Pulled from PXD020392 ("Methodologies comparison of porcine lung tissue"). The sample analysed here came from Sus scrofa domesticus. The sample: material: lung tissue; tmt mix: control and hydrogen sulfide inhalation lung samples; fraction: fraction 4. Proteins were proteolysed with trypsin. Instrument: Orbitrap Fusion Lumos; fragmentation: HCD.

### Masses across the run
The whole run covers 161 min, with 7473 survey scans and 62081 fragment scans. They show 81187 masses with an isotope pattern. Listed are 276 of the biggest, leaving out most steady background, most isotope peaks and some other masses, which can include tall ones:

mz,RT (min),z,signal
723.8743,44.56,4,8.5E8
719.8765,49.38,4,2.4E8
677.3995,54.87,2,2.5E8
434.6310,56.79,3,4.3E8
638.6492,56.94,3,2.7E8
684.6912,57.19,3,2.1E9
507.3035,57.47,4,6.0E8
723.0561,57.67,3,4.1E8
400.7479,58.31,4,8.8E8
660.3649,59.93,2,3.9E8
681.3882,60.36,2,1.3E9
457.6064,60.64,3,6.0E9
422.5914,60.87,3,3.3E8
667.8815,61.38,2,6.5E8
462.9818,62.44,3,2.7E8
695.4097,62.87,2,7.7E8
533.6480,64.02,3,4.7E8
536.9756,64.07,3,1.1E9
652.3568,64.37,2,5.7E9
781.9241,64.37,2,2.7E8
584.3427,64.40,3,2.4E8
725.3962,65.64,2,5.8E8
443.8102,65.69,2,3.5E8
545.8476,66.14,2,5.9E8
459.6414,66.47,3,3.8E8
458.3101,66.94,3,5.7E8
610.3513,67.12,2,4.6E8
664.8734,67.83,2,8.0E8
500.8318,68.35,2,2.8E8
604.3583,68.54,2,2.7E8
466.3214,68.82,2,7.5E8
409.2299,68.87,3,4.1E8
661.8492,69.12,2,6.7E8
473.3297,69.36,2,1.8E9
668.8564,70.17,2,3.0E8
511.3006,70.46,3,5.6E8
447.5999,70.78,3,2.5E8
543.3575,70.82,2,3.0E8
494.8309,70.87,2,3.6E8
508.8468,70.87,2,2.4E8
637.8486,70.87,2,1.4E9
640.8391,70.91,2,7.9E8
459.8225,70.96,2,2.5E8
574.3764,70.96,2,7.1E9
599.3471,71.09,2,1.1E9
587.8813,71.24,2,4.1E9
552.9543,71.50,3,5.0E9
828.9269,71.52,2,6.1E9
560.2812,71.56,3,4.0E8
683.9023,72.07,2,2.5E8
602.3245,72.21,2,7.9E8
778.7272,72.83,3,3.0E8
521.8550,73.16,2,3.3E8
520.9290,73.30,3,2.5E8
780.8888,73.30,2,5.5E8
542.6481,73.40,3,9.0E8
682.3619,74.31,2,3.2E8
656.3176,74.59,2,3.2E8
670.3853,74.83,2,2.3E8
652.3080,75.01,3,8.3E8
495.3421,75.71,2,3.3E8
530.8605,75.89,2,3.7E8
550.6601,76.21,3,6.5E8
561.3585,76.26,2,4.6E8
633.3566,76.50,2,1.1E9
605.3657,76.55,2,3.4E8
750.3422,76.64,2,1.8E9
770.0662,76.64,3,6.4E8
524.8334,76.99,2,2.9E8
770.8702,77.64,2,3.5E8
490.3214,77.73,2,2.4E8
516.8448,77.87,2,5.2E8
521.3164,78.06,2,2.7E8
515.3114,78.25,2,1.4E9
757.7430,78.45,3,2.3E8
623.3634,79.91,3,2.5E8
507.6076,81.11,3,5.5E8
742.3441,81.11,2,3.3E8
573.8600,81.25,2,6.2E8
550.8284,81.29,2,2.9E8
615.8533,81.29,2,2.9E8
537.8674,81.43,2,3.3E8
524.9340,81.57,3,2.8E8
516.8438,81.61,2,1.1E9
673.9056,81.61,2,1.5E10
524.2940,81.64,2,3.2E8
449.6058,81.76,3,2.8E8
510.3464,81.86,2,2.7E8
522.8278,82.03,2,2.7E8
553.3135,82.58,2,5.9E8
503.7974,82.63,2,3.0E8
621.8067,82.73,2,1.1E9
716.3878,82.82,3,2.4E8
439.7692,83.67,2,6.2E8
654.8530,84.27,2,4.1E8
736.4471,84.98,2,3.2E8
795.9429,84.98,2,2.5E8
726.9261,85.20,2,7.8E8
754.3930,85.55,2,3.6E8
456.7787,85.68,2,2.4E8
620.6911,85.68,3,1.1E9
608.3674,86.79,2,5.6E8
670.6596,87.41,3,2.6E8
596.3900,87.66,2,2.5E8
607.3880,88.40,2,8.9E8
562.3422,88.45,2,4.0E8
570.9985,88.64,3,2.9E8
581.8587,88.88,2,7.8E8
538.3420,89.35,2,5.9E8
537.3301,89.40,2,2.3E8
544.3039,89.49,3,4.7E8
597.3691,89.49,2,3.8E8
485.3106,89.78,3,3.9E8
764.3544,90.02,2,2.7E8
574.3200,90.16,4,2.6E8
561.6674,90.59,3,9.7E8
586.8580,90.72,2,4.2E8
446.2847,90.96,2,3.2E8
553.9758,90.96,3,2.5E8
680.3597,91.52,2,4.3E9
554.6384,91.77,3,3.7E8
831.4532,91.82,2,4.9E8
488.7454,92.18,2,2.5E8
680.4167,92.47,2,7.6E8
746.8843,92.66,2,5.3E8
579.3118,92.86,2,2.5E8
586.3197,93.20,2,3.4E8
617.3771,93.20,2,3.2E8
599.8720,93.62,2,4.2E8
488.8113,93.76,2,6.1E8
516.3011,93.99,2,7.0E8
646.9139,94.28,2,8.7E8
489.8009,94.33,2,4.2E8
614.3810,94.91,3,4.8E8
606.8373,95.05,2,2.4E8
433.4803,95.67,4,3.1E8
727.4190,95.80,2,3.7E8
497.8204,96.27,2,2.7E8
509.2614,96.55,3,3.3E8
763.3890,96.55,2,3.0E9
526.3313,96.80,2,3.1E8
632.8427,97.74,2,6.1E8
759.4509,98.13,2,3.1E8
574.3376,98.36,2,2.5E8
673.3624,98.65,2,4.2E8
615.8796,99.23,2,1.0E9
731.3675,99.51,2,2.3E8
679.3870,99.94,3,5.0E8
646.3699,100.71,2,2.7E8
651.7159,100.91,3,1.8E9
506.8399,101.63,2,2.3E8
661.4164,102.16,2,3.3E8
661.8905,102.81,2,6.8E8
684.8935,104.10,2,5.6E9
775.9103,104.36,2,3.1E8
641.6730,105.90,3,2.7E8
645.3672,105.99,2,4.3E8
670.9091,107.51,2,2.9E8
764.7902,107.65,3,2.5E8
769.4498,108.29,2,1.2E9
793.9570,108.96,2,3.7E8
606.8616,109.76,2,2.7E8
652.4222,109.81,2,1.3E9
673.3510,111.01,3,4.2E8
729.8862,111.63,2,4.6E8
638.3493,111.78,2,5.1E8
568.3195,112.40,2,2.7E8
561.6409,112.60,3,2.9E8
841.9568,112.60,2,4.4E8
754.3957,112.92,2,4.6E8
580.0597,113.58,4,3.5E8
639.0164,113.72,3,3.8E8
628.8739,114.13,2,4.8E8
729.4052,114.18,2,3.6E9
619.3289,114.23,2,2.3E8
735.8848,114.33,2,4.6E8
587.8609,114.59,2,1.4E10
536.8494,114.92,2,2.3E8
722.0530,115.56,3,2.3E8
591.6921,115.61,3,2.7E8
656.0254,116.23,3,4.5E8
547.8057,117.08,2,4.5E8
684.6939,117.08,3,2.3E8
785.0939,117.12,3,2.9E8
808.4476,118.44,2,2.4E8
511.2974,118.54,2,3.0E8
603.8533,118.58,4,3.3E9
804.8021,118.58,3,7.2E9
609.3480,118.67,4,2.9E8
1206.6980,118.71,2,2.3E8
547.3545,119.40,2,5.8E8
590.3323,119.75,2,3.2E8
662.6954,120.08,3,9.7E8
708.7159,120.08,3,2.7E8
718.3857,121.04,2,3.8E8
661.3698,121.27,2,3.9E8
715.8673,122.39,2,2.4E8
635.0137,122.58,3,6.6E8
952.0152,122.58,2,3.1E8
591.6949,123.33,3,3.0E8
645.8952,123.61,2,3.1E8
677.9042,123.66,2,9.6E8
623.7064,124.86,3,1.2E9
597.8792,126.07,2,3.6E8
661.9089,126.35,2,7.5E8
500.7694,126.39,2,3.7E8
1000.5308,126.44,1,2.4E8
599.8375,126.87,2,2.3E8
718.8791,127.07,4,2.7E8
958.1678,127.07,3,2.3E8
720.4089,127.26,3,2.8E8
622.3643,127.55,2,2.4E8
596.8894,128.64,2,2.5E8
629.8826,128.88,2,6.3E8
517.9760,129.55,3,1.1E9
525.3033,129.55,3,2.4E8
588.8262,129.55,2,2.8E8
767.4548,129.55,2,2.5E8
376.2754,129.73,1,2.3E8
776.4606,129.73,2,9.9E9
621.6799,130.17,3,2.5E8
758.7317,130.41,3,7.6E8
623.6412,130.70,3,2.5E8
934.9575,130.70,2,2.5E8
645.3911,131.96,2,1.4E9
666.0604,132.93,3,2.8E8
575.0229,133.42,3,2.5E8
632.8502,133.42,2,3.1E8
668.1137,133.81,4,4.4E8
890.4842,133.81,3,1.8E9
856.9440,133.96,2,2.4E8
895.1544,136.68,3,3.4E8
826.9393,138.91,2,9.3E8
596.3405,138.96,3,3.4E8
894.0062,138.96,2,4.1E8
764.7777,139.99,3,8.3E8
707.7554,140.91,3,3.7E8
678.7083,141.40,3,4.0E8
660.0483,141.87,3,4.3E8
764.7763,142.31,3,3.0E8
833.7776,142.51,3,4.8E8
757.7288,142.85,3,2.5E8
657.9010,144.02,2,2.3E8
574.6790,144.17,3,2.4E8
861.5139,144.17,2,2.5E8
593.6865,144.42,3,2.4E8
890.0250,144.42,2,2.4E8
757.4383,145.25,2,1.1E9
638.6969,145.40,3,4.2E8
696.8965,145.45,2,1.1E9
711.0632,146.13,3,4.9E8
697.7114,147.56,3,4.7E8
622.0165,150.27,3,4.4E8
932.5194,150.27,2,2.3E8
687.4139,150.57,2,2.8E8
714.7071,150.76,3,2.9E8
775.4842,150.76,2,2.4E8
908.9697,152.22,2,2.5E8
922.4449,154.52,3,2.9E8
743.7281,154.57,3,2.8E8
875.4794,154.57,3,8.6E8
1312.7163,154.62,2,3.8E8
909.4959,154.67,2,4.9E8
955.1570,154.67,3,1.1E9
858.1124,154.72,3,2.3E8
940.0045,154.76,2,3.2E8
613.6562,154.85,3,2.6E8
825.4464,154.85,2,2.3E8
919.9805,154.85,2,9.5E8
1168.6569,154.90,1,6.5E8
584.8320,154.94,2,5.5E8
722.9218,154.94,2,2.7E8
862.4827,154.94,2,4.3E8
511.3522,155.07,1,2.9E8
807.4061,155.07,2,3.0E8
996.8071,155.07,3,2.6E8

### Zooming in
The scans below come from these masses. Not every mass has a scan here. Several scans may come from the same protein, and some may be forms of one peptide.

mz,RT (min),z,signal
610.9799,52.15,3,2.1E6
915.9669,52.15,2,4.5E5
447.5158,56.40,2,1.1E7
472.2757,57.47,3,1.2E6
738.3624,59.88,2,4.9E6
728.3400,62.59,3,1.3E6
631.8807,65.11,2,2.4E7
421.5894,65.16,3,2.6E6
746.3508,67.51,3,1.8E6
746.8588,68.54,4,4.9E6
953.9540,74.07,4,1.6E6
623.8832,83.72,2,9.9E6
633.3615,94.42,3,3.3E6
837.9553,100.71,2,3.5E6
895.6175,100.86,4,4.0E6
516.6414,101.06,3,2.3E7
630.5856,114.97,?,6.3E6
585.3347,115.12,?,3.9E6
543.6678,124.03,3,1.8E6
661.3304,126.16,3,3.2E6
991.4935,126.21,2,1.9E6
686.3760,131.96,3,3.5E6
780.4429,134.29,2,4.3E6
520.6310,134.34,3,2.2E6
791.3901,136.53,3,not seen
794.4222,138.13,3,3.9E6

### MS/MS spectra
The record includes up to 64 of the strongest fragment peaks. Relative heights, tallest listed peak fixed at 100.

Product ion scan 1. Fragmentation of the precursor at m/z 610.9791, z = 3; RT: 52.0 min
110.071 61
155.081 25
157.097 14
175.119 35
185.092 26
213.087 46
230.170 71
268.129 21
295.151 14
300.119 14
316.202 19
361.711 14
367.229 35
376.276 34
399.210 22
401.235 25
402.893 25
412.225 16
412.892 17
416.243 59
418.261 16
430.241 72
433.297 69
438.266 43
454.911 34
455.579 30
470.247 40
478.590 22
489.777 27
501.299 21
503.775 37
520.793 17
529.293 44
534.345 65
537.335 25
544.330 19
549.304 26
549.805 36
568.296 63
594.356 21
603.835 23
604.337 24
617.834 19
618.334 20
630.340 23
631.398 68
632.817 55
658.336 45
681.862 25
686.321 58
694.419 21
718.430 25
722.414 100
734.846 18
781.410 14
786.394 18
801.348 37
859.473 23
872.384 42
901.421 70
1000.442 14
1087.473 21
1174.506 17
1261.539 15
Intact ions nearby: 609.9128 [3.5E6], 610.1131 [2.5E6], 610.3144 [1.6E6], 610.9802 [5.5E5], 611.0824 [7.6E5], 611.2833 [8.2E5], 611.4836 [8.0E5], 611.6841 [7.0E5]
Fragment ions:
| m/z | ion |
|---|---|
| 376.276 | y1 |
| 433.297 | y2 |
| 534.345 | y3 |
| 631.398 | y4 |
| 316.202 | y4^2 |
| 718.430 | y5 |
| 401.235 | b2 |
| 529.293 | b3 |
| 658.336 | b4 |
| 786.394 | b5 |
| 901.421 | b6 |
| 501.299 | a3 |
| 630.340 | a4 |
| 300.119 | internal PDS |
| 230.170 | intact tag |
Proposed sequence: [TMT6plex]-GNQEQDPDSPTGK[TMT6plex]
Conf.: 0.99
From: SPARC like 1 (SPARCL1, A0A4X1U4N7)
Apparently also in the isolation window: [TMT6plex]-HAVGQHFEEM[Oxidation]GAPGPSSSQADSEASHR, charge 5, m/z 611.08; its peaks: y1 175.119, y3 399.210, b2 438.266, y4 470.247, b3 537.335, b4 594.356, y6 686.321, b5 722.414, y7 801.348, b6 859.473, y8 872.384, y9 1000.442, y10 1087.473, y11 1174.506, y12 1261.539

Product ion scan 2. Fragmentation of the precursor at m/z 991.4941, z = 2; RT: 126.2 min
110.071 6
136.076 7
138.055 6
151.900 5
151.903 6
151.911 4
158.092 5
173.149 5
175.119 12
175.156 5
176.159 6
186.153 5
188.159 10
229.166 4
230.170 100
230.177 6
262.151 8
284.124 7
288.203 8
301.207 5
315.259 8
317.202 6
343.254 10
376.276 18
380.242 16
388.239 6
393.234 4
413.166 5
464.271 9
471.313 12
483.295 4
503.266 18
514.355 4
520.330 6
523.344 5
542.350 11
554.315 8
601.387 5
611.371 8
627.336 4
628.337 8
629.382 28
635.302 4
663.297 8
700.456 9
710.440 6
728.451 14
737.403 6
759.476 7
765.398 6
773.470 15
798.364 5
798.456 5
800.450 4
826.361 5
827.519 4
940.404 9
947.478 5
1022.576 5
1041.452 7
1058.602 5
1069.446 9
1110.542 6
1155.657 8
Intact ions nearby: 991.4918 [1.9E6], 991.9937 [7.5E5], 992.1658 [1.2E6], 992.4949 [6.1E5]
Fragment ions:
| m/z | ion |
|---|---|
| 376.276 | y1 |
| 523.344 | y2 |
| 800.450 | y4 |
| 317.202 | b1 |
| 388.239 | b2 |
| 503.266 | b3 |
| 663.297 | b4 |
| 826.361 | b5 |
| 940.404 | b6 |
| 1069.446 | b7 |
| 635.302 | a4 |
| 798.364 | a5 |
| 1041.452 | a7 |
| 136.076 | imm Y |
| 230.170 | intact tag |
Proposed sequence: [TMT6plex]-SADC[Carbamidomethyl]YNEIYNFK[TMT6plex]
Conf.: 0.99
From: Transmembrane protein 87A (TMEM87A, A0A8D1RYR8)

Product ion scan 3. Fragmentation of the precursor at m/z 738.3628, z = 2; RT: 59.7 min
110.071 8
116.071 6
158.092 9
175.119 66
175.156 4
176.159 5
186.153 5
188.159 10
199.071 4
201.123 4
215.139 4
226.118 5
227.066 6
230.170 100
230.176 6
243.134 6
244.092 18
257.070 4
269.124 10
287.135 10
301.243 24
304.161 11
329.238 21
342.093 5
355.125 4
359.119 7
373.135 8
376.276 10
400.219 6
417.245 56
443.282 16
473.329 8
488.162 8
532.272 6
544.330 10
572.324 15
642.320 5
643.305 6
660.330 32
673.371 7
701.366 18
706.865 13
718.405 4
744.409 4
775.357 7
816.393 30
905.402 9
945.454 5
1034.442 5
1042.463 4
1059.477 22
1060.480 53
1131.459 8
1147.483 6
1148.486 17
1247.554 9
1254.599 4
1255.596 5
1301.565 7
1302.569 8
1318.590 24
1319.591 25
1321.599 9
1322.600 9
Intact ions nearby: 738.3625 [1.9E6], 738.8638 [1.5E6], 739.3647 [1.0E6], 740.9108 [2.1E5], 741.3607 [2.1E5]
Fragment ions:
| m/z | ion |
|---|---|
| 175.119 | y1 |
| 304.161 | y2 |
| 417.245 | y3 |
| 532.272 | y4 |
| 660.330 | y5 |
| 775.357 | y6 |
| 1147.483 | y9 |
| 329.238 | b1 |
| 443.282 | b2 |
| 572.324 | b3 |
| 701.366 | b4 |
| 816.393 | b5 |
| 1059.477 | b7 |
| 158.092 | y1-NH3 |
| 287.135 | y2-NH3 |
| 400.219 | y3-NH3 |
| 642.320 | y5-H2O |
| 643.305 | y5-NH3 |
| 301.243 | a1 |
| 544.330 | a3 |
| 673.371 | a4 |
| 215.139 | internal IE-CO |
| 243.134 | internal IE |
| 244.092 | internal NE |
| 355.125 | internal NEE-H2O |
| 359.119 | internal DQD |
| 373.135 | internal NEE |
| 488.162 | internal NEED |
| 230.170 | intact tag |
Proposed sequence: [TMT6plex]-VNEEDQDIER
Conf.: 0.99
From: ATP-binding cassette sub-family B member 6 (A0A4X1UGV2)

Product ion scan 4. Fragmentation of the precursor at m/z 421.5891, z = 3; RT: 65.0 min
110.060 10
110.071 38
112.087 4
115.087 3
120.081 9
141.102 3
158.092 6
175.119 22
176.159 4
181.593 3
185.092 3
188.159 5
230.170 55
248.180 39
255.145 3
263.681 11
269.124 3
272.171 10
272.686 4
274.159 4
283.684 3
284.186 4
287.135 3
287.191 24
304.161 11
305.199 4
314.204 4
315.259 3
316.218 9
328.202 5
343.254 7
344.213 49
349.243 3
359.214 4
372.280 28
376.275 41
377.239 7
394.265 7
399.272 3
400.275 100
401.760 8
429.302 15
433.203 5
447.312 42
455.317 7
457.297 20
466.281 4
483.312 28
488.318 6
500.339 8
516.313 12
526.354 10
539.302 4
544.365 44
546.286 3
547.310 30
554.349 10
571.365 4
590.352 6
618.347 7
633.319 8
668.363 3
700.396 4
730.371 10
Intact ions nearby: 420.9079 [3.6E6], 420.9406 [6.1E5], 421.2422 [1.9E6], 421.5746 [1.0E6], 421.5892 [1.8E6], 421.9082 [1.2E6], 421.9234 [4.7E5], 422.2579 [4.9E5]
Fragment ions:
| m/z | ion |
|---|---|
| 376.275 | y1 |
| 447.312 | y2 |
| 544.365 | y3 |
| 272.686 | y3^2 |
| 287.191 | b1 |
| 400.275 | b2 |
| 547.310 | b3 |
| 618.347 | b4 |
| 429.302 | y2-H2O |
| 526.354 | y3-H2O |
| 314.204 | y4-H2O^2 |
| 483.312 | b3-CH4SO |
| 554.349 | b4-CH4SO |
| 372.280 | a2 |
| 590.352 | a4 |
| 230.170 | intact tag |
Proposed sequence: [TMT6plex]-GLM[Oxidation]ATPAK[TMT6plex]
Conf.: 0.99
From: Eosinophil peroxidase (A0A8D1WE73)

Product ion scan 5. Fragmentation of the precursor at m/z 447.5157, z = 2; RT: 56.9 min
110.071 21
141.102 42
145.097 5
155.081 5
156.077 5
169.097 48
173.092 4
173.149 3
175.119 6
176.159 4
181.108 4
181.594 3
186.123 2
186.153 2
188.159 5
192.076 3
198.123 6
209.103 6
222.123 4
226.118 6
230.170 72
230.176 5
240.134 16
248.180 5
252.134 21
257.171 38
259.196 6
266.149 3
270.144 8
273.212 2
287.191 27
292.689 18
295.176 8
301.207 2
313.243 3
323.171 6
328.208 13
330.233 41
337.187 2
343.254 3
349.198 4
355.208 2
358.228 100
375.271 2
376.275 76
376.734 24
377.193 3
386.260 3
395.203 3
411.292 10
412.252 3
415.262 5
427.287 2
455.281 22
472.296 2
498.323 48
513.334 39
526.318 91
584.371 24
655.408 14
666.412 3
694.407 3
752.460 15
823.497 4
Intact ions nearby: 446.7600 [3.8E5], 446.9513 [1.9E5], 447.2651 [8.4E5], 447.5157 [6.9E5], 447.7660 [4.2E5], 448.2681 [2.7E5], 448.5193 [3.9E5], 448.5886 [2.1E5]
Fragment ions: -
Proposed sequence: unknown

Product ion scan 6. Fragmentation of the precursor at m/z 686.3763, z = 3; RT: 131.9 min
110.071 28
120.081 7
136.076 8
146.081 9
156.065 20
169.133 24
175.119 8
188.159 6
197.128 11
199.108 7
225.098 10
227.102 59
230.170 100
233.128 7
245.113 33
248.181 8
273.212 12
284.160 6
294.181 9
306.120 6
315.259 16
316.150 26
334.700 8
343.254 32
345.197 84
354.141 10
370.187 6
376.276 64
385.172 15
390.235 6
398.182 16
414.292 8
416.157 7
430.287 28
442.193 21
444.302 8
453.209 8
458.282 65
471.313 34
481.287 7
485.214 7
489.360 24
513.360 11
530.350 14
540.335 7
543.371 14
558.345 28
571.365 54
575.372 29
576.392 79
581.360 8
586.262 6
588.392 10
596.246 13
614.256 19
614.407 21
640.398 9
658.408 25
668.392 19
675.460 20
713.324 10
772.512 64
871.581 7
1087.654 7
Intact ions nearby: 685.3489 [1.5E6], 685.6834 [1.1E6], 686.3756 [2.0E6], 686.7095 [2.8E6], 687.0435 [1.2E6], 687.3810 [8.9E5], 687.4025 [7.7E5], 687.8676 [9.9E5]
Fragment ions: -
Proposed sequence: no confident match

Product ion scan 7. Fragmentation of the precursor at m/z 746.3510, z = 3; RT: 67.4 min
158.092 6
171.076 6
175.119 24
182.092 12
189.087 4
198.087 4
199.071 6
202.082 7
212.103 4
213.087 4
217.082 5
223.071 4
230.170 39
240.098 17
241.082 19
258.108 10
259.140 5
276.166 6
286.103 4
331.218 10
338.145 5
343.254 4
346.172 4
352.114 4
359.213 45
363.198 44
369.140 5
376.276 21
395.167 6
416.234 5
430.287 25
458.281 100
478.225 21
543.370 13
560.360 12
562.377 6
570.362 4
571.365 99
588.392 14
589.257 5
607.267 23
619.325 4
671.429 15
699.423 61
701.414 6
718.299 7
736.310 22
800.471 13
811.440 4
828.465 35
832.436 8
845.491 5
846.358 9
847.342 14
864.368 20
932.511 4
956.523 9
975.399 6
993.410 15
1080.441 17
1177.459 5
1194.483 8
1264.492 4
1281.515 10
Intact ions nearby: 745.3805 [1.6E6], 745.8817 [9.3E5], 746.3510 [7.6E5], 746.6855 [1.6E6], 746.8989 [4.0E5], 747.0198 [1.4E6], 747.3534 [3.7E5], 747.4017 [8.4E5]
Fragment ions:
| m/z | ion |
|---|---|
| 175.119 | y1 |
| 276.166 | y2 |
| 363.198 | y3 |
| 478.225 | y4 |
| 607.267 | y5 |
| 736.310 | y6 |
| 864.368 | y7 |
| 993.410 | y8 |
| 1080.441 | y9 |
| 1194.483 | y10 |
| 1281.515 | y11 |
| 359.213 | b1 |
| 458.281 | b2 |
| 571.365 | b3 |
| 699.423 | b4 |
| 828.465 | b5 |
| 956.523 | b6 |
| 158.092 | y1-NH3 |
| 259.140 | y2-NH3 |
| 346.172 | y3-NH3 |
| 589.257 | y5-H2O |
| 718.299 | y6-H2O |
| 846.358 | y7-H2O |
| 847.342 | y7-NH3 |
| 975.399 | y8-H2O |
| 1177.459 | y10-NH3 |
| 1264.492 | y11-NH3 |
| 811.440 | b5-NH3 |
| 331.218 | a1 |
| 430.287 | a2 |
| 543.370 | a3 |
| 671.429 | a4 |
| 800.471 | a5 |
| 171.076 | internal ST-H2O |
| 189.087 | internal ST |
| 199.071 | internal SE-H2O |
| 202.082 | internal SN |
| 217.082 | internal SE |
| 240.098 | internal QE-H2O |
| 258.108 | internal QE |
| 230.170 | intact tag |
Proposed sequence: [TMT6plex]-EVLQEQSNSEQEEDSTR
Conf.: 0.99
From: SPARC like 1 (SPARCL1, A0A4X1U4N7)

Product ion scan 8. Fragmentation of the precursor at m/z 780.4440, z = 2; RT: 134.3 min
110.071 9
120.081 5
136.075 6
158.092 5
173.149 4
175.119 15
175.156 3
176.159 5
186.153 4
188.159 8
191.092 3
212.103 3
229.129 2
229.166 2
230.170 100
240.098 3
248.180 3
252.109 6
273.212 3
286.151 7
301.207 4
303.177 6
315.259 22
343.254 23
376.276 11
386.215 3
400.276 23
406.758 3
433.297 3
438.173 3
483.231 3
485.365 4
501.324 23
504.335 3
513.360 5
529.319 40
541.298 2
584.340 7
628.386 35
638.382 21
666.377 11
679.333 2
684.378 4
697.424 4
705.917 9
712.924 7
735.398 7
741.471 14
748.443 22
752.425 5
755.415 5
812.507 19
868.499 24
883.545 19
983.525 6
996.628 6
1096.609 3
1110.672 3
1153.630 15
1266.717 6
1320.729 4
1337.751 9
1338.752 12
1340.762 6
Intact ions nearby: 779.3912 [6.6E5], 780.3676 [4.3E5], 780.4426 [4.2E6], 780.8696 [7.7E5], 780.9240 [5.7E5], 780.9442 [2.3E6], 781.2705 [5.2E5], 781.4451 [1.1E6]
Fragment ions:
| m/z | ion |
|---|---|
| 175.119 | y1 |
| 303.177 | y2 |
| 343.254 | b1 |
| 400.276 | b2 |
| 513.360 | b3 |
| 628.386 | b4 |
| 741.471 | b5 |
| 812.507 | b6 |
| 883.545 | b7 |
| 996.628 | b8 |
| 1110.672 | b9 |
| 158.092 | y1-NH3 |
| 286.151 | y2-NH3 |
| 386.215 | y3-CH4SO |
| 684.378 | y6-CH4SO |
| 755.415 | y7-CH4SO |
| 868.499 | y8-CH4SO |
| 983.525 | y9-CH4SO |
| 1096.609 | y10-CH4SO |
| 1153.630 | y11-CH4SO |
| 315.259 | a1 |
| 485.365 | a3 |
| 748.443 | parent-CH4SO^2 |
| 230.170 | intact tag |
Proposed sequence: [TMT6plex]-IGLDLAALNM[Oxidation]QR
Conf.: 0.99
From: Eosinophil peroxidase (A0A8D1WE73)

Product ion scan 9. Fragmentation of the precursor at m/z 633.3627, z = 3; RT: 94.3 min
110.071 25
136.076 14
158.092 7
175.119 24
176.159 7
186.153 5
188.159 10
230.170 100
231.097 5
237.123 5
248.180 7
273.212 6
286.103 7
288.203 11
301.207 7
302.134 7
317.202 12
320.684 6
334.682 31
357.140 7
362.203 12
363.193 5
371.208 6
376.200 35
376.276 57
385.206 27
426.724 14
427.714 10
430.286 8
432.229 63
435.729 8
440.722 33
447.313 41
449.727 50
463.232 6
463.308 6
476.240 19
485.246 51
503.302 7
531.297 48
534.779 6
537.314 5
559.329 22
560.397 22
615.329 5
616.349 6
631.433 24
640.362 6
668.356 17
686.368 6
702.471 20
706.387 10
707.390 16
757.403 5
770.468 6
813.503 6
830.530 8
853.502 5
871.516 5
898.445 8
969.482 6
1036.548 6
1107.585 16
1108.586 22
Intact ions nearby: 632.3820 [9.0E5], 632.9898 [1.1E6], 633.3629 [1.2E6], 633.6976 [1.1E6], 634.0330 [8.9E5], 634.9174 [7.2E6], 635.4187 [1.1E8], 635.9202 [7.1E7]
Fragment ions:
| m/z | ion |
|---|---|
| 376.276 | y1 |
| 447.313 | y2 |
| 560.397 | y3 |
| 631.433 | y4 |
| 702.471 | y5 |
| 830.530 | y6 |
| 317.202 | b1 |
| 432.229 | b2 |
| 531.297 | b3 |
| 668.356 | b4 |
| 334.682 | b4^2 |
| 385.206 | b5^2 |
| 898.445 | b6 |
| 449.727 | b6^2 |
| 969.482 | b7 |
| 485.246 | b7^2 |
| 534.779 | b8^2 |
| 430.286 | y2-NH3 |
| 813.503 | y6-NH3 |
| 376.200 | b5-H2O^2 |
| 440.722 | b6-H2O^2 |
| 476.240 | b7-H2O^2 |
| 503.302 | a3 |
| 640.362 | a4 |
| 231.097 | internal TE |
| 302.134 | internal TEA |
| 110.071 | imm H |
| 230.170 | intact tag |
Proposed sequence: [TMT6plex]-SDVHTEAVQAALAK[TMT6plex]
Conf.: 0.99
From: Disco interacting C (DIP2C, A0A8D1RPH2)

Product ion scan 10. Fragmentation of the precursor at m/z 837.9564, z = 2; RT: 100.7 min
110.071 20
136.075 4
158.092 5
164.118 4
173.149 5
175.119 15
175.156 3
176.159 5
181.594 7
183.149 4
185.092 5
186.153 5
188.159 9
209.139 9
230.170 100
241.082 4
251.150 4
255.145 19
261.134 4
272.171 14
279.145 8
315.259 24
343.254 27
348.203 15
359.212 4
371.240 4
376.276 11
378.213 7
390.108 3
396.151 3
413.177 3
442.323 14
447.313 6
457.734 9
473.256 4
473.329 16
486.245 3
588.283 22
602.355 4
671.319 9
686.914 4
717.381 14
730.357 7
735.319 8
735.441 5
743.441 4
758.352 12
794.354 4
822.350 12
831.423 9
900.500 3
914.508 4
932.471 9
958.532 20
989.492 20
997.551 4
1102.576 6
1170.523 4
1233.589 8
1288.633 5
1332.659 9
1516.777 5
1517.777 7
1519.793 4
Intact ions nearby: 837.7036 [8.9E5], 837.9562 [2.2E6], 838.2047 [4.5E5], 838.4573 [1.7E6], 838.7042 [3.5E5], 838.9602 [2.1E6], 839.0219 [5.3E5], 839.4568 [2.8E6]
Fragment ions:
| m/z | ion |
|---|---|
| 175.119 | y1 |
| 272.171 | y2 |
| 371.240 | y3 |
| 743.441 | y7 |
| 958.532 | y9 |
| 1233.589 | y11 |
| 1332.659 | y12 |
| 343.254 | b1 |
| 442.323 | b2 |
| 602.355 | b3 |
| 717.381 | b4 |
| 831.423 | b5 |
| 932.471 | b6 |
| 989.492 | b7 |
| 1102.576 | b8 |
| 158.092 | y1-NH3 |
| 255.145 | y2-NH3 |
| 315.259 | a1 |
| 390.108 | internal C[Carbamidomethyl]DN |
| 230.170 | intact tag |
Proposed sequence: [TMT6plex]-IVC[Carbamidomethyl]DNTGITTVPR
Conf.: 0.99
From: Eosinophil peroxidase (A0A8D1WE73)

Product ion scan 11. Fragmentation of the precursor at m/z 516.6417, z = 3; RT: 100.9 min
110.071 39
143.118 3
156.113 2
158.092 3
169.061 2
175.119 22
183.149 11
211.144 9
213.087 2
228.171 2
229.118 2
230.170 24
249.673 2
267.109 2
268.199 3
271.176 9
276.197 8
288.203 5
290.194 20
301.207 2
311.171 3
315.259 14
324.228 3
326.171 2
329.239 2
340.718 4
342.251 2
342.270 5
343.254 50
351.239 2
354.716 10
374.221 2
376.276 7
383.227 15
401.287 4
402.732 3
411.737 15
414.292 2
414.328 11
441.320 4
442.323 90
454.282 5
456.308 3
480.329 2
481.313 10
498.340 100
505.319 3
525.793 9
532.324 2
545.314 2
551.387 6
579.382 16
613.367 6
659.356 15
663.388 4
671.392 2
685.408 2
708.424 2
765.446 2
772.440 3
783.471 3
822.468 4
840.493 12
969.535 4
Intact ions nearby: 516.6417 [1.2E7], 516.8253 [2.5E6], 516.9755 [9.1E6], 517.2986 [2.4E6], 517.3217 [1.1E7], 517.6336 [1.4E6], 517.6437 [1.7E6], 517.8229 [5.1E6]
Fragment ions:
| m/z | ion |
|---|---|
| 175.119 | y1 |
| 288.203 | y2 |
| 401.287 | y3 |
| 498.340 | y4 |
| 249.673 | y4^2 |
| 613.367 | y5 |
| 783.471 | y7 |
| 840.493 | y8 |
| 969.535 | y9 |
| 343.254 | b1 |
| 442.323 | b2 |
| 579.382 | b3 |
| 290.194 | b3^2 |
| 708.424 | b4 |
| 354.716 | b4^2 |
| 765.446 | b5 |
| 383.227 | b5^2 |
| 822.468 | b6 |
| 411.737 | b6^2 |
| 525.793 | b8^2 |
| 158.092 | y1-NH3 |
| 271.176 | y2-NH3 |
| 480.329 | y4-H2O |
| 481.313 | y4-NH3 |
| 374.221 | b5-H2O^2 |
| 402.732 | b6-H2O^2 |
| 315.259 | a1 |
| 414.328 | a2 |
| 551.387 | a3 |
| 183.149 | internal PI-CO |
| 211.144 | internal PI |
| 213.087 | internal DP |
| 229.118 | internal ID |
| 267.109 | internal HE |
| 324.228 | internal PIL |
| 326.171 | internal IDP |
| 110.071 | imm H |
| 230.170 | intact tag |
Proposed sequence: [TMT6plex]-IVHEGGIDPILR
Conf.: 0.99
From: Eosinophil peroxidase (A0A8D1WE73)

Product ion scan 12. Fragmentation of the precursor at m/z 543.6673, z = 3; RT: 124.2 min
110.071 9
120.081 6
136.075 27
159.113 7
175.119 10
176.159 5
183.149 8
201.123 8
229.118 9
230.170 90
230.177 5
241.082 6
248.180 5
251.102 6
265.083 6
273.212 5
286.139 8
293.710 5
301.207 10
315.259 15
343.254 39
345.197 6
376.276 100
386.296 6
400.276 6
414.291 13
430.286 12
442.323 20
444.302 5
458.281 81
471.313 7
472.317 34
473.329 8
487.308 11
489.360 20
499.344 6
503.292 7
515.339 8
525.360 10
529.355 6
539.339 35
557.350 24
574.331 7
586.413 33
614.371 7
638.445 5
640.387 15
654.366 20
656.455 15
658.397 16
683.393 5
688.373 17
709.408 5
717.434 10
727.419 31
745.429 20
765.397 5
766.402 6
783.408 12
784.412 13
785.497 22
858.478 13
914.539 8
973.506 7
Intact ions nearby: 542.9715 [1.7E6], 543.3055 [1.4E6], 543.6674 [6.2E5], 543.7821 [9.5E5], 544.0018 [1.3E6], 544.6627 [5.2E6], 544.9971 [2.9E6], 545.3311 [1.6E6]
Fragment ions:
| m/z | ion |
|---|---|
| 376.276 | y1 |
| 489.360 | y2 |
| 586.413 | y3 |
| 293.710 | y3^2 |
| 343.254 | b1 |
| 442.323 | b2 |
| 656.455 | b4 |
| 785.497 | b5 |
| 914.539 | b6 |
| 525.360 | b3-H2O |
| 638.445 | b4-H2O |
| 315.259 | a1 |
| 230.170 | intact tag |
Proposed sequence: [TMT6plex]-IVTLEEEPIK[TMT6plex]
Conf.: 0.99
From: Dual E2 ubiquitin-conjugating enzyme/E3 ubiquitin-protein ligase BIRC6 (A0A4X1TAP8)
Apparently also in the isolation window: [TMT6plex]-LDVTSVEDYK[TMT6plex], charge 3, m/z 542.97; its peaks: b2 458.281, y2 539.339, b3 557.350, y3 654.366, b4 658.397, b5 745.429, y4 783.408

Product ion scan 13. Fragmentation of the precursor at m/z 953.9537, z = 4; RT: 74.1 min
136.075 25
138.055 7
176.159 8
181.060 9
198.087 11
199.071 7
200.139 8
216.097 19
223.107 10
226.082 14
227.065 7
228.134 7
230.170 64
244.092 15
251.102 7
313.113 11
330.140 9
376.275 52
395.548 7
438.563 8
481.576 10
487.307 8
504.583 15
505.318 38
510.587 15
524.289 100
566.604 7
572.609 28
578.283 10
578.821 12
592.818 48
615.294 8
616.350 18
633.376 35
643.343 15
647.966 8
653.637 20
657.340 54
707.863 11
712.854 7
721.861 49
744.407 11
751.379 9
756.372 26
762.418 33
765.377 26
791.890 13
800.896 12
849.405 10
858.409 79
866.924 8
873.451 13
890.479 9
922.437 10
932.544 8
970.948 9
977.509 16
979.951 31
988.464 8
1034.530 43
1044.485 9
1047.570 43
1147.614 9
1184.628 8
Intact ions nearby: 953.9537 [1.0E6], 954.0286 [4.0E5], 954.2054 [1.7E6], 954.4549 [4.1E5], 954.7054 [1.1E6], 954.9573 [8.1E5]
Fragment ions:
| m/z | ion |
|---|---|
| 376.275 | y1 |
| 505.318 | y2 |
| 633.376 | y3 |
| 762.418 | y4 |
| 890.479 | y5 |
| 977.509 | y6 |
| 1034.530 | y7 |
| 1147.614 | y8 |
| 932.544 | b4 |
| 1047.570 | b5 |
| 524.289 | b5^2 |
| 1184.628 | b6 |
| 592.818 | b6^2 |
| 395.548 | b6^3 |
| 657.340 | b7^2 |
| 438.563 | b7^3 |
| 721.861 | b8^2 |
| 481.576 | b8^3 |
| 765.377 | b9^2 |
| 510.587 | b9^3 |
| 800.896 | b10^2 |
| 858.409 | b11^2 |
| 572.609 | b11^3 |
| 922.437 | b12^2 |
| 615.294 | b12^3 |
| 979.951 | b13^2 |
| 653.637 | b13^3 |
| 487.307 | y2-H2O |
| 616.350 | y3-NH3 |
| 744.407 | y4-H2O |
| 873.451 | y5-NH3 |
| 712.854 | b8-H2O^2 |
| 756.372 | b9-H2O^2 |
| 791.890 | b10-H2O^2 |
| 849.405 | b11-H2O^2 |
| 970.948 | b13-H2O^2 |
| 198.087 | internal QS-H2O |
| 200.139 | internal NL-CO |
| 216.097 | internal QS |
| 223.107 | internal SY-CO |
| 228.134 | internal NL |
| 244.092 | internal DQ |
| 251.102 | internal SY |
| 330.140 | internal SQN |
| 136.075 | imm Y |
| 230.170 | intact tag |
Proposed sequence: [TMT6plex]-SK[TMT6plex]EEDHEESADQDQSYSQNLGSQEQEK[TMT6plex]
Conf.: 0.99
From: a variant or close relative of SPARC like 1 (SPARCL1, A0A4X1U4N7)

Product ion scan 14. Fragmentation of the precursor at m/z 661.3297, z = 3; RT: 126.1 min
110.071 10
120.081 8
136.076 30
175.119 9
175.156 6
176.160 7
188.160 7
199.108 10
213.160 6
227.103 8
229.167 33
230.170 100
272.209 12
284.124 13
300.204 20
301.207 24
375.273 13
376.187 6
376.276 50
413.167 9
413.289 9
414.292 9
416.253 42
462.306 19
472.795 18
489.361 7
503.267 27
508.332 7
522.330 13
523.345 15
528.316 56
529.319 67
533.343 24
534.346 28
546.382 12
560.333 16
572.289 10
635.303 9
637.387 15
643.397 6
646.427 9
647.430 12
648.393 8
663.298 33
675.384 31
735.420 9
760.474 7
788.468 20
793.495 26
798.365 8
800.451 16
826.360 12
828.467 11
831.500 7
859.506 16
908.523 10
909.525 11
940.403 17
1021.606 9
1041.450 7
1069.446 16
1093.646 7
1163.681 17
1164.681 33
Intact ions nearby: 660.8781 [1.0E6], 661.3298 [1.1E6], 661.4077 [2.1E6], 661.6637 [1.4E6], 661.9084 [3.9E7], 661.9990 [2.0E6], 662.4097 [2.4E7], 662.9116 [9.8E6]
The same neutral mass as scan 2, in a different charge state and at about the same time. Recurring here: that scan's b3, b4, b5, b6, b7, y1, y2 and y4.
Fragment ions:
| m/z | ion |
|---|---|
| 376.276 | y1 |
| 523.345 | y2 |
| 637.387 | y3 |
| 800.451 | y4 |
| 503.267 | b3 |
| 663.298 | b4 |
| 826.360 | b5 |
| 940.403 | b6 |
| 1069.446 | b7 |
| 635.303 | a4 |
| 798.365 | a5 |
| 1041.450 | a7 |
| 120.081 | imm F |
| 136.076 | imm Y |
| 230.170 | intact tag |
Proposed sequence: [TMT6plex]-SADC[Carbamidomethyl]YNEIYNFK[TMT6plex]
Conf.: 0.99
From: Transmembrane protein 87A (TMEM87A, A0A8D1RYR8)
Apparently also in the isolation window: [TMT6plex]-ALDFIASK[TMT6plex], charge 2, m/z 661.91; its peaks: b2 414.292, b3 529.319, y3 534.346, y4 647.430, y6 909.525

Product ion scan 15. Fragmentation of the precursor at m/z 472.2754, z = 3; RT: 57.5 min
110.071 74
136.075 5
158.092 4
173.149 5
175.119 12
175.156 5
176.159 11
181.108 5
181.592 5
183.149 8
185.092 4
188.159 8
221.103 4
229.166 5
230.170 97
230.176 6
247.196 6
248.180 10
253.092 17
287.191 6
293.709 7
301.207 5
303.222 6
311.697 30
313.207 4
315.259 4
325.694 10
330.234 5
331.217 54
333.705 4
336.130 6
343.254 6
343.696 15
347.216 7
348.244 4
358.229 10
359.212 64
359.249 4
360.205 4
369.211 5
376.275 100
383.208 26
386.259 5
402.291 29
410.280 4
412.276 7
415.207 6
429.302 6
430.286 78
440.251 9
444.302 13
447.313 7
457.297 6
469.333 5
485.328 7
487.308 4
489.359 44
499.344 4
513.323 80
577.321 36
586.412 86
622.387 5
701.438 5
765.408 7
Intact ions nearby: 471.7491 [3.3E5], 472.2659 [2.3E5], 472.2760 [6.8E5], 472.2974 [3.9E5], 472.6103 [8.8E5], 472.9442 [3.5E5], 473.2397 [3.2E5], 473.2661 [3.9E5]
Fragment ions:
| m/z | ion |
|---|---|
| 376.275 | y1 |
| 489.359 | y2 |
| 586.412 | y3 |
| 293.709 | y3^2 |
| 701.438 | y4 |
| 331.217 | b1 |
| 430.286 | b2 |
| 577.321 | b3 |
| 415.207 | b5^2 |
| 359.249 | y1-NH3 |
| 412.276 | b2-H2O |
| 513.323 | b3-CH4SO |
| 765.408 | b5-CH4SO |
| 303.222 | a1 |
| 402.291 | a2 |
| 253.092 | internal HD |
| 110.071 | imm H |
| 230.170 | intact tag |
Proposed sequence: [TMT6plex]-TVM[Oxidation]HDPLK[TMT6plex]
Conf.: 0.99
From: Transmembrane protein 87A (TMEM87A, A0A8D1RYR8)

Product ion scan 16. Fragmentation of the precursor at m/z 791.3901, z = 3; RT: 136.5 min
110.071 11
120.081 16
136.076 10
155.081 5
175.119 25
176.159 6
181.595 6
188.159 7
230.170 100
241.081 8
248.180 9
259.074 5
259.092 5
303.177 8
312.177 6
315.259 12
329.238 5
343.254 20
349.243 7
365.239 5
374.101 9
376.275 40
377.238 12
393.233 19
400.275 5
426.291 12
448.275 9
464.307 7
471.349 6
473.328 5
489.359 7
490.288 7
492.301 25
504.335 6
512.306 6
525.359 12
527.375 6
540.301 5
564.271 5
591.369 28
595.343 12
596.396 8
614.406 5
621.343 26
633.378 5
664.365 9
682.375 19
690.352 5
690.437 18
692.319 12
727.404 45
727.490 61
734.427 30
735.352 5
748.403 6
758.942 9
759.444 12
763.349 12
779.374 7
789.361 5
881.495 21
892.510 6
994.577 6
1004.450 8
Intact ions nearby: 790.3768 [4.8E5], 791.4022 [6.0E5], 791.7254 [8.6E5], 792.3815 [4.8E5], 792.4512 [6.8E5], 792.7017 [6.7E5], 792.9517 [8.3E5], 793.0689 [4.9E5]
Fragment ions:
| m/z | ion |
|---|---|
| 376.275 | y1 |
| 504.335 | y2 |
| 633.378 | y3 |
| 748.403 | y4 |
| 377.238 | b1 |
| 448.275 | b2 |
| 595.343 | b3 |
| 682.375 | b4 |
| 892.510 | b6 |
| 664.365 | b4-H2O |
| 349.243 | a1 |
| 120.081 | imm F |
| 230.170 | intact tag |
Proposed sequence: [TMT6plex]-FAFSPLSEEEEEDEQK[TMT6plex]
Conf.: 0.99
From: Transmembrane protein 87A (TMEM87A, A0A8D1RYR8)
Apparently also in the isolation window: [TMT6plex]-YVELFLNSTAGASGGAYEHR, charge 3, m/z 791.07; its peaks: y1 175.119, y2 312.177, b2 492.301, b3 621.343, b4 734.427, y7 789.361, b5 881.495, b6 994.577, y10 1004.450

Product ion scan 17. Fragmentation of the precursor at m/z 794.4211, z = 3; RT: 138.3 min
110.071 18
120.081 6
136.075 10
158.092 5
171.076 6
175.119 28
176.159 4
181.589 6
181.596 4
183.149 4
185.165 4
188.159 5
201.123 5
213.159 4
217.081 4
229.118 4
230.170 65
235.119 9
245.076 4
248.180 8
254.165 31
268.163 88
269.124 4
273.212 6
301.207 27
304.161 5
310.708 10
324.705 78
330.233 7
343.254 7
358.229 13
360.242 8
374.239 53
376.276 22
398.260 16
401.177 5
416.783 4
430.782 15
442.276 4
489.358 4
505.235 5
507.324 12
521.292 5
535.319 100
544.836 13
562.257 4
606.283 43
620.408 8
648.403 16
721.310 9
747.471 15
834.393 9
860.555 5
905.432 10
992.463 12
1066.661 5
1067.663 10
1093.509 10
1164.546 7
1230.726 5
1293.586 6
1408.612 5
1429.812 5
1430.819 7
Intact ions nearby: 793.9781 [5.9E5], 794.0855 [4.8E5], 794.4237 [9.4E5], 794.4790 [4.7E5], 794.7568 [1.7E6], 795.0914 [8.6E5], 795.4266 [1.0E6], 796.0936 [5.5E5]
Fragment ions:
| m/z | ion |
|---|---|
| 175.119 | y1 |
| 304.161 | y2 |
| 505.235 | y4 |
| 606.283 | y5 |
| 721.310 | y6 |
| 834.393 | y7 |
| 905.432 | y8 |
| 992.463 | y9 |
| 1093.509 | y10 |
| 1164.546 | y11 |
| 1293.586 | y12 |
| 1408.612 | y13 |
| 301.207 | b1 |
| 398.260 | b2 |
| 535.319 | b3 |
| 268.163 | b3^2 |
| 648.403 | b4 |
| 324.705 | b4^2 |
| 747.471 | b5 |
| 374.239 | b5^2 |
| 860.555 | b6 |
| 430.782 | b6^2 |
| 544.836 | b8^2 |
| 158.092 | y1-NH3 |
| 401.177 | y3-NH3 |
| 273.212 | a1 |
| 507.324 | a3 |
| 620.408 | a4 |
| 185.165 | internal IV-CO |
| 201.123 | internal LD-CO |
| 213.159 | internal IV |
| 217.081 | internal DT |
| 229.118 | internal LD |
| 235.119 | internal PH |
| 245.076 | internal DE |
| 110.071 | imm H |
| 230.170 | intact tag |
Proposed sequence: [TMT6plex]-APHIVLLDEATSALDTSNER
Conf.: 0.99
From: ATP-binding cassette sub-family B member 6 (A0A4X1UGV2)

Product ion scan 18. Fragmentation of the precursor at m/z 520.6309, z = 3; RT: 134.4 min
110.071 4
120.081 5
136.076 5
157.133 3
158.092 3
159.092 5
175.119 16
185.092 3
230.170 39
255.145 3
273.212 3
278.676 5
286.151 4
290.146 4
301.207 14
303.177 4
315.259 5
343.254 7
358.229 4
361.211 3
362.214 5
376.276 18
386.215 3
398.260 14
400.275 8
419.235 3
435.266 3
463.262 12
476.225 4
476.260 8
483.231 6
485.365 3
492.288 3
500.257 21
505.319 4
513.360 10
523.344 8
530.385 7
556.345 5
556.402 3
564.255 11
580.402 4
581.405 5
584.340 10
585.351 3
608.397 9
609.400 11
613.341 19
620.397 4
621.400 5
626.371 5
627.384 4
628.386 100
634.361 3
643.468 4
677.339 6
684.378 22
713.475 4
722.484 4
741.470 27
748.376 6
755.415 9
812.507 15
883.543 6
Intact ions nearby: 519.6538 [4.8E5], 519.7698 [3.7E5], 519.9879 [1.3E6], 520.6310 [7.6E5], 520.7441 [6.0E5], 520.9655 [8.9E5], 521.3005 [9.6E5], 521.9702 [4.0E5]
The same neutral mass as scan 8, at another charge and at about the same time. Recurring here: scan 8's b2, b3, b4, b5, b6, b7, y1 and y2.
Fragment ions:
| m/z | ion |
|---|---|
| 175.119 | y1 |
| 303.177 | y2 |
| 564.255 | y4 |
| 677.339 | y5 |
| 748.376 | y6 |
| 343.254 | b1 |
| 400.275 | b2 |
| 513.360 | b3 |
| 628.386 | b4 |
| 741.470 | b5 |
| 812.507 | b6 |
| 883.543 | b7 |
| 158.092 | y1-NH3 |
| 286.151 | y2-NH3 |
| 386.215 | y3-CH4SO |
| 500.257 | y4-CH4SO |
| 613.341 | y5-CH4SO |
| 684.378 | y6-CH4SO |
| 755.415 | y7-CH4SO |
| 315.259 | a1 |
| 485.365 | a3 |
| 713.475 | a5 |
| 230.170 | intact tag |
Proposed sequence: [TMT6plex]-IGLDLAALNM[Oxidation]QR
Conf.: 0.99
From: Eosinophil peroxidase (A0A8D1WE73)

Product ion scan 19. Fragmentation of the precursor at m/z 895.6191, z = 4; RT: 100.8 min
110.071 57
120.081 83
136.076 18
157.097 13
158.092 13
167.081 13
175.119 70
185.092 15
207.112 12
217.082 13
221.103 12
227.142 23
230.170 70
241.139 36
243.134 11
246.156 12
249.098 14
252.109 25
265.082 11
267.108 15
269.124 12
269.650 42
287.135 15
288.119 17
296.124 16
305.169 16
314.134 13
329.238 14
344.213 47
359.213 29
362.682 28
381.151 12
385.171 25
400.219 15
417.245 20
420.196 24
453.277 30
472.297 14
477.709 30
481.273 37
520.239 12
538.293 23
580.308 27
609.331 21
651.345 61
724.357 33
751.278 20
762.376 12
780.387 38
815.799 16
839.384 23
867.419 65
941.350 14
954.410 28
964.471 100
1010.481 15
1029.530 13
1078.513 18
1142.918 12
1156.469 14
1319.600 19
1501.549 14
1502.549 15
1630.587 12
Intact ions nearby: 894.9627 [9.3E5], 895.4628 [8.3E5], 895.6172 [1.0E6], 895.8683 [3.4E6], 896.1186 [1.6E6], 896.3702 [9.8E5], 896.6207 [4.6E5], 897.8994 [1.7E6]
Fragment ions:
| m/z | ion |
|---|---|
| 175.119 | y1 |
| 417.245 | y3 |
| 580.308 | y4 |
| 651.345 | y5 |
| 780.387 | y6 |
| 867.419 | y7 |
| 964.471 | y8 |
| 1078.513 | y9 |
| 344.213 | b1 |
| 481.273 | b2 |
| 241.139 | b2^2 |
| 538.293 | b3 |
| 269.650 | b3^2 |
| 609.331 | b4 |
| 305.169 | b4^2 |
| 724.357 | b5 |
| 362.682 | b5^2 |
| 839.384 | b6 |
| 420.196 | b6^2 |
| 954.410 | b7 |
| 477.709 | b7^2 |
| 1156.469 | b9 |
| 1501.549 | b12 |
| 751.278 | b12^2 |
| 1630.587 | b13 |
| 815.799 | b13^2 |
| 941.350 | b15^2 |
| 158.092 | y1-NH3 |
| 287.135 | y2-NH3 |
| 400.219 | y3-NH3 |
| 762.376 | y6-H2O |
| 453.277 | a2 |
| 157.097 | internal PS-CO |
| 167.081 | internal PS-H2O |
| 185.092 | internal PS |
| 217.082 | internal SE |
| 243.134 | internal LE |
| 249.098 | internal EH-H2O |
| 252.109 | internal HN |
| 267.108 | internal EH |
| 288.119 | internal ASE |
| 296.124 | internal PSE-H2O |
| 314.134 | internal PSE |
| 381.151 | internal EHN |
| 385.171 | internal PSEA |
| 110.071 | imm H |
| 120.081 | imm F |
| 136.076 | imm Y |
| 230.170 | intact tag |
| 1502.549 | b12 isotope |
Proposed sequence: [TMT6plex]-NHGADDDSDDDDEHNASEDAFNPSEAYLER
Conf.: 0.99
From: SPARC like 1 (SPARCL1, A0A4X1U4N7)

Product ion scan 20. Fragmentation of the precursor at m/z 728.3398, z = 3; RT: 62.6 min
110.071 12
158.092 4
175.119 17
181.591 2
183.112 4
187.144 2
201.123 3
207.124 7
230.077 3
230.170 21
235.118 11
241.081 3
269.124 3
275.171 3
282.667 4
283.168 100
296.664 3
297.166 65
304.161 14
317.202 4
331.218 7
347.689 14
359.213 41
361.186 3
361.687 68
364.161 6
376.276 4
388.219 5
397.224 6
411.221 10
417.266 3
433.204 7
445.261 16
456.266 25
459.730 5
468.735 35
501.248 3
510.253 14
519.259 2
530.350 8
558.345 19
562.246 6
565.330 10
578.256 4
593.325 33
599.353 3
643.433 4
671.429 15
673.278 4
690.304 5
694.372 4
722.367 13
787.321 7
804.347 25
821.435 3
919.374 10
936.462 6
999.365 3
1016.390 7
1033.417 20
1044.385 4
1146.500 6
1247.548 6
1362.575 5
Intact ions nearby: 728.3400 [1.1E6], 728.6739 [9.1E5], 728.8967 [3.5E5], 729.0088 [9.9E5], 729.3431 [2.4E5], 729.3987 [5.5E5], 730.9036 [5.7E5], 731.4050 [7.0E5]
Fragment ions:
| m/z | ion |
|---|---|
| 175.119 | y1 |
| 304.161 | y2 |
| 433.204 | y3 |
| 562.246 | y4 |
| 690.304 | y5 |
| 804.347 | y6 |
| 919.374 | y7 |
| 1033.417 | y8 |
| 1146.500 | y9 |
| 1247.548 | y10 |
| 1362.575 | y11 |
| 359.213 | b1 |
| 456.266 | b2 |
| 593.325 | b3 |
| 297.166 | b3^2 |
| 722.367 | b4 |
| 361.687 | b4^2 |
| 821.435 | b5 |
| 411.221 | b5^2 |
| 936.462 | b6 |
| 468.735 | b6^2 |
| 519.259 | b7^2 |
| 158.092 | y1-NH3 |
| 673.278 | y5-NH3 |
| 787.321 | y6-NH3 |
| 1016.390 | y8-NH3 |
| 459.730 | b6-H2O^2 |
| 510.253 | b7-H2O^2 |
| 331.218 | a1 |
| 565.330 | a3 |
| 694.372 | a4 |
| 207.124 | internal PH-CO |
| 230.077 | internal ND |
| 235.118 | internal PH |
| 364.161 | internal PHE |
| 578.256 | internal PHEVD |
| 110.071 | imm H |
| 230.170 | intact tag |
Proposed sequence: [TMT6plex]-EPHEVDTLNDNQEEER
Conf.: 0.99
From: SPARC like 1 (SPARCL1, A0A4X1U4N7)

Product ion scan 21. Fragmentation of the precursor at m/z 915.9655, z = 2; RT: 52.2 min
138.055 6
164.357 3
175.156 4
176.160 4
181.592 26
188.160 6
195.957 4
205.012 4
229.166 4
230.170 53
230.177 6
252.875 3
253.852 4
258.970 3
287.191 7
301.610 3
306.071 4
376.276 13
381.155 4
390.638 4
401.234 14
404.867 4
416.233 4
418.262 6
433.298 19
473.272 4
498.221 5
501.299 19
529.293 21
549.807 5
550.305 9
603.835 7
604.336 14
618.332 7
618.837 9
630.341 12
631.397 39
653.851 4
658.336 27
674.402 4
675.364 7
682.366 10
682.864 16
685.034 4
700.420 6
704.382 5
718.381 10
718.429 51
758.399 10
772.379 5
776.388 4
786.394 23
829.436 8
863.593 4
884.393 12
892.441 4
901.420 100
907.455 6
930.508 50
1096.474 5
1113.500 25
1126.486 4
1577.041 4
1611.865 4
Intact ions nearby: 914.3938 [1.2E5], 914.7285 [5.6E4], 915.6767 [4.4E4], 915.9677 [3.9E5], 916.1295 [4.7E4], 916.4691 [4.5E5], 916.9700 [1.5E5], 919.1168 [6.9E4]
Same neutral mass as scan 1, in a different charge state and at about the same time. Shared peaks include scan 1's b3, b4, b5, b6, y1, y2, y4 and y5.
Fragment ions:
| m/z | ion |
|---|---|
| 376.276 | y1 |
| 433.298 | y2 |
| 631.397 | y4 |
| 718.429 | y5 |
| 930.508 | y7 |
| 287.191 | b1 |
| 401.234 | b2 |
| 529.293 | b3 |
| 658.336 | b4 |
| 786.394 | b5 |
| 901.420 | b6 |
| 1113.500 | b8 |
| 700.420 | y5-H2O |
| 884.393 | b6-NH3 |
| 1096.474 | b8-NH3 |
| 501.299 | a3 |
| 630.341 | a4 |
| 758.399 | a5 |
| 907.455 | parent-NH3^2 |
| 498.221 | internal PDSPT |
| 230.170 | intact tag |
Proposed sequence: [TMT6plex]-GNQEQDPDSPTGK[TMT6plex]
Conf.: 0.99
From: SPARC like 1 (SPARCL1, A0A4X1U4N7)

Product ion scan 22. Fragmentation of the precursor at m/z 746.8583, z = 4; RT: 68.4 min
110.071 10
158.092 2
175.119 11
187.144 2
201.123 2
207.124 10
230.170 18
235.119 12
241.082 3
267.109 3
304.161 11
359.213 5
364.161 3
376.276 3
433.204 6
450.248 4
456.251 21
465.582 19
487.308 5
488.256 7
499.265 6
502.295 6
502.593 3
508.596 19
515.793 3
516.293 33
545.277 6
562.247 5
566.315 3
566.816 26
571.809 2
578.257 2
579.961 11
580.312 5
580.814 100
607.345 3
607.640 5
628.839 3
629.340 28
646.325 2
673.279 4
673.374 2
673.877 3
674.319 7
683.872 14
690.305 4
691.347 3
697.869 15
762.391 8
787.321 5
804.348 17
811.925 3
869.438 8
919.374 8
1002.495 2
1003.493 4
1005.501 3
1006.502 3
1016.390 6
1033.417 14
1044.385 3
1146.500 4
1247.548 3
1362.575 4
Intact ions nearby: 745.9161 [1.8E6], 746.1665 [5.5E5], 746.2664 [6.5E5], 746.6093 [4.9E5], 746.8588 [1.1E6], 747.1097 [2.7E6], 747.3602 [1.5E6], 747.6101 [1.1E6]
Against scan 20, the neutral mass is about 801.41 Da heavier. Recurring here: that scan's y4, y5, y6, y7, y8, y9, y10 and y11. Shifted by that mass, divided by the ion's charge: scan 20's b3^2 to 697.869 (b8^2 here), b4^2 to 762.391 (b9^2 here), b5^2 to 811.925 (b10^2 here), b6^2 to 869.438 (b11^2 here).
Fragment ions:
| m/z | ion |
|---|---|
| 175.119 | y1 |
| 304.161 | y2 |
| 433.204 | y3 |
| 562.247 | y4 |
| 690.305 | y5 |
| 804.348 | y6 |
| 919.374 | y7 |
| 1033.417 | y8 |
| 1146.500 | y9 |
| 1247.548 | y10 |
| 1362.575 | y11 |
| 359.213 | b1 |
| 488.256 | b2 |
| 545.277 | b3 |
| 674.319 | b4 |
| 516.293 | b5^2 |
| 580.814 | b6^2 |
| 629.340 | b7^2 |
| 697.869 | b8^2 |
| 465.582 | b8^3 |
| 762.391 | b9^2 |
| 508.596 | b9^3 |
| 811.925 | b10^2 |
| 869.438 | b11^2 |
| 579.961 | b11^3 |
| 158.092 | y1-NH3 |
| 673.279 | y5-NH3 |
| 787.321 | y6-NH3 |
| 1016.390 | y8-NH3 |
| 571.809 | b6-H2O^2 |
| 646.325 | a4 |
| 207.124 | internal PH-CO |
| 235.119 | internal PH |
| 267.109 | internal HE |
| 364.161 | internal EPH |
| 487.308 | internal EK[TMT6plex] |
| 578.257 | internal PHEVD |
| 673.374 | internal EGEK[TMT6plex] |
| 110.071 | imm H |
| 230.170 | intact tag |
Proposed sequence: [TMT6plex]-EEGEK[TMT6plex]EPHEVDTLNDNQEEER
Conf.: 0.99
From: SPARC like 1 (SPARCL1, A0A4X1U4N7)

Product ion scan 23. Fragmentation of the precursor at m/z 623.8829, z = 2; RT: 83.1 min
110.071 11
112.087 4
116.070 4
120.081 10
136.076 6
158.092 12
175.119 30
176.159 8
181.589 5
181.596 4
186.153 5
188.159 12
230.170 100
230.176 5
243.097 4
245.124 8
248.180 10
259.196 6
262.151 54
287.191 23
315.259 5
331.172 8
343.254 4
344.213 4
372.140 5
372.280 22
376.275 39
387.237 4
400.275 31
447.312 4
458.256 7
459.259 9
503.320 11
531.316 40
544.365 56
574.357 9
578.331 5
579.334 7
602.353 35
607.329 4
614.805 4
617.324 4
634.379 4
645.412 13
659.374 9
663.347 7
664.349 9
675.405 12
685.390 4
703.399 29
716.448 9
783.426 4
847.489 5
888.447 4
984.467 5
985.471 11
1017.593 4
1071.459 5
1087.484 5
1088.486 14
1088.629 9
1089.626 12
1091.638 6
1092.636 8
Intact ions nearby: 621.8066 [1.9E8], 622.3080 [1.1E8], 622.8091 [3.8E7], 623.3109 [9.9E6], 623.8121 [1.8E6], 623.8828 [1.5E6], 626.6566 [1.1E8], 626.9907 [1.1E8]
Against scan 4, this peptide measures about 15.99 Da lighter. Shared peaks include that scan's b1, b2, y1, y2 and y3. Shifted by that mass: scan 4's b3 to 531.316, b4 to 602.353.
Fragment ions:
| m/z | ion |
|---|---|
| 376.275 | y1 |
| 447.312 | y2 |
| 544.365 | y3 |
| 645.412 | y4 |
| 716.448 | y5 |
| 847.489 | y6 |
| 287.191 | b1 |
| 400.275 | b2 |
| 531.316 | b3 |
| 602.353 | b4 |
| 703.399 | b5 |
| 685.390 | b5-H2O |
| 259.196 | a1 |
| 372.280 | a2 |
| 503.320 | a3 |
| 574.357 | a4 |
| 675.405 | a5 |
| 230.170 | intact tag |
Proposed sequence: [TMT6plex]-GLMATPAK[TMT6plex]
Conf.: 0.99
From: Eosinophil peroxidase (A0A8D1WE73)

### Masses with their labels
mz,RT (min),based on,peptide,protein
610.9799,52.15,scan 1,[TMT6plex]-GNQEQDPDSPTGK[TMT6plex],SPARCL1
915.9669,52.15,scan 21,[TMT6plex]-GNQEQDPDSPTGK[TMT6plex],SPARCL1
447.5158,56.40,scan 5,unknown,-
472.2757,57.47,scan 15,[TMT6plex]-TVM[Oxidation]HDPLK[TMT6plex],TMEM87A
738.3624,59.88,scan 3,[TMT6plex]-VNEEDQDIER,ATP-binding cassette sub-family B member 6 (A0A4X1UGV2)
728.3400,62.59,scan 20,[TMT6plex]-EPHEVDTLNDNQEEER,SPARCL1
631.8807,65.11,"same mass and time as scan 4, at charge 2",[TMT6plex]-GLM[Oxidation]ATPAK[TMT6plex],Eosinophil peroxidase (A0A8D1WE73)
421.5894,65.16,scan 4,[TMT6plex]-GLM[Oxidation]ATPAK[TMT6plex],Eosinophil peroxidase (A0A8D1WE73)
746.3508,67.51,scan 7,[TMT6plex]-EVLQEQSNSEQEEDSTR,SPARCL1
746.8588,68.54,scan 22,[TMT6plex]-EEGEK[TMT6plex]EPHEVDTLNDNQEEER,SPARCL1
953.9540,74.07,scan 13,[TMT6plex]-SK[TMT6plex]EEDHEESADQDQSYSQNLGSQEQEK[TMT6plex],a variant or close relative of SPARCL1
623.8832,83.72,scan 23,[TMT6plex]-GLMATPAK[TMT6plex],Eosinophil peroxidase (A0A8D1WE73)
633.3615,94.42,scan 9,[TMT6plex]-SDVHTEAVQAALAK[TMT6plex],DIP2C
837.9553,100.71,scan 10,[TMT6plex]-IVC[Carbamidomethyl]DNTGITTVPR,Eosinophil peroxidase (A0A8D1WE73)
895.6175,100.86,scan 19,[TMT6plex]-NHGADDDSDDDDEHNASEDAFNPSEAYLER,SPARCL1
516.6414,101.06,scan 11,[TMT6plex]-IVHEGGIDPILR,Eosinophil peroxidase (A0A8D1WE73)
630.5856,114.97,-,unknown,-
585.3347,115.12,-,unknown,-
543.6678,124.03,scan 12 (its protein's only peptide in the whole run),[TMT6plex]-IVTLEEEPIK[TMT6plex],Dual E2 ubiquitin-conjugating enzyme/E3 ubiquitin-protein ligase BIRC6 (A0A4X1TAP8) (rests on one peptide)
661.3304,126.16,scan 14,[TMT6plex]-SADC[Carbamidomethyl]YNEIYNFK[TMT6plex],TMEM87A
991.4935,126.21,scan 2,[TMT6plex]-SADC[Carbamidomethyl]YNEIYNFK[TMT6plex],TMEM87A
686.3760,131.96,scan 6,unknown,-
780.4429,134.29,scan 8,[TMT6plex]-IGLDLAALNM[Oxidation]QR,Eosinophil peroxidase (A0A8D1WE73)
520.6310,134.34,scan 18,[TMT6plex]-IGLDLAALNM[Oxidation]QR,Eosinophil peroxidase (A0A8D1WE73)
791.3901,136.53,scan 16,[TMT6plex]-FAFSPLSEEEEEDEQK[TMT6plex],TMEM87A
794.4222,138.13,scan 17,[TMT6plex]-APHIVLLDEATSALDTSNER,ATP-binding cassette sub-family B member 6 (A0A4X1UGV2)

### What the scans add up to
- Scans 1, 7, 13, 19, 20, 21 and 22: 6 peptides of SPARC like 1 (SPARCL1, A0A4X1U4N7) or of its close relatives.
- Scans 2, 14, 15 and 16: 3 peptides of Transmembrane protein 87A (TMEM87A, A0A8D1RYR8). These scans cover residues 91-102, 173-180 and 474-489 of its 569 residues.
- Scans 3 and 17: 2 peptides of ATP-binding cassette sub-family B member 6 (A0A4X1UGV2). These scans cover residues 217-226 and 800-819 of its 898 residues.
- Scans 4, 8, 10, 11, 18 and 23: 4 peptides of Eosinophil peroxidase (A0A8D1WE73). These scans cover residues 510-529, 552-563 and 670-682 of its 711 residues.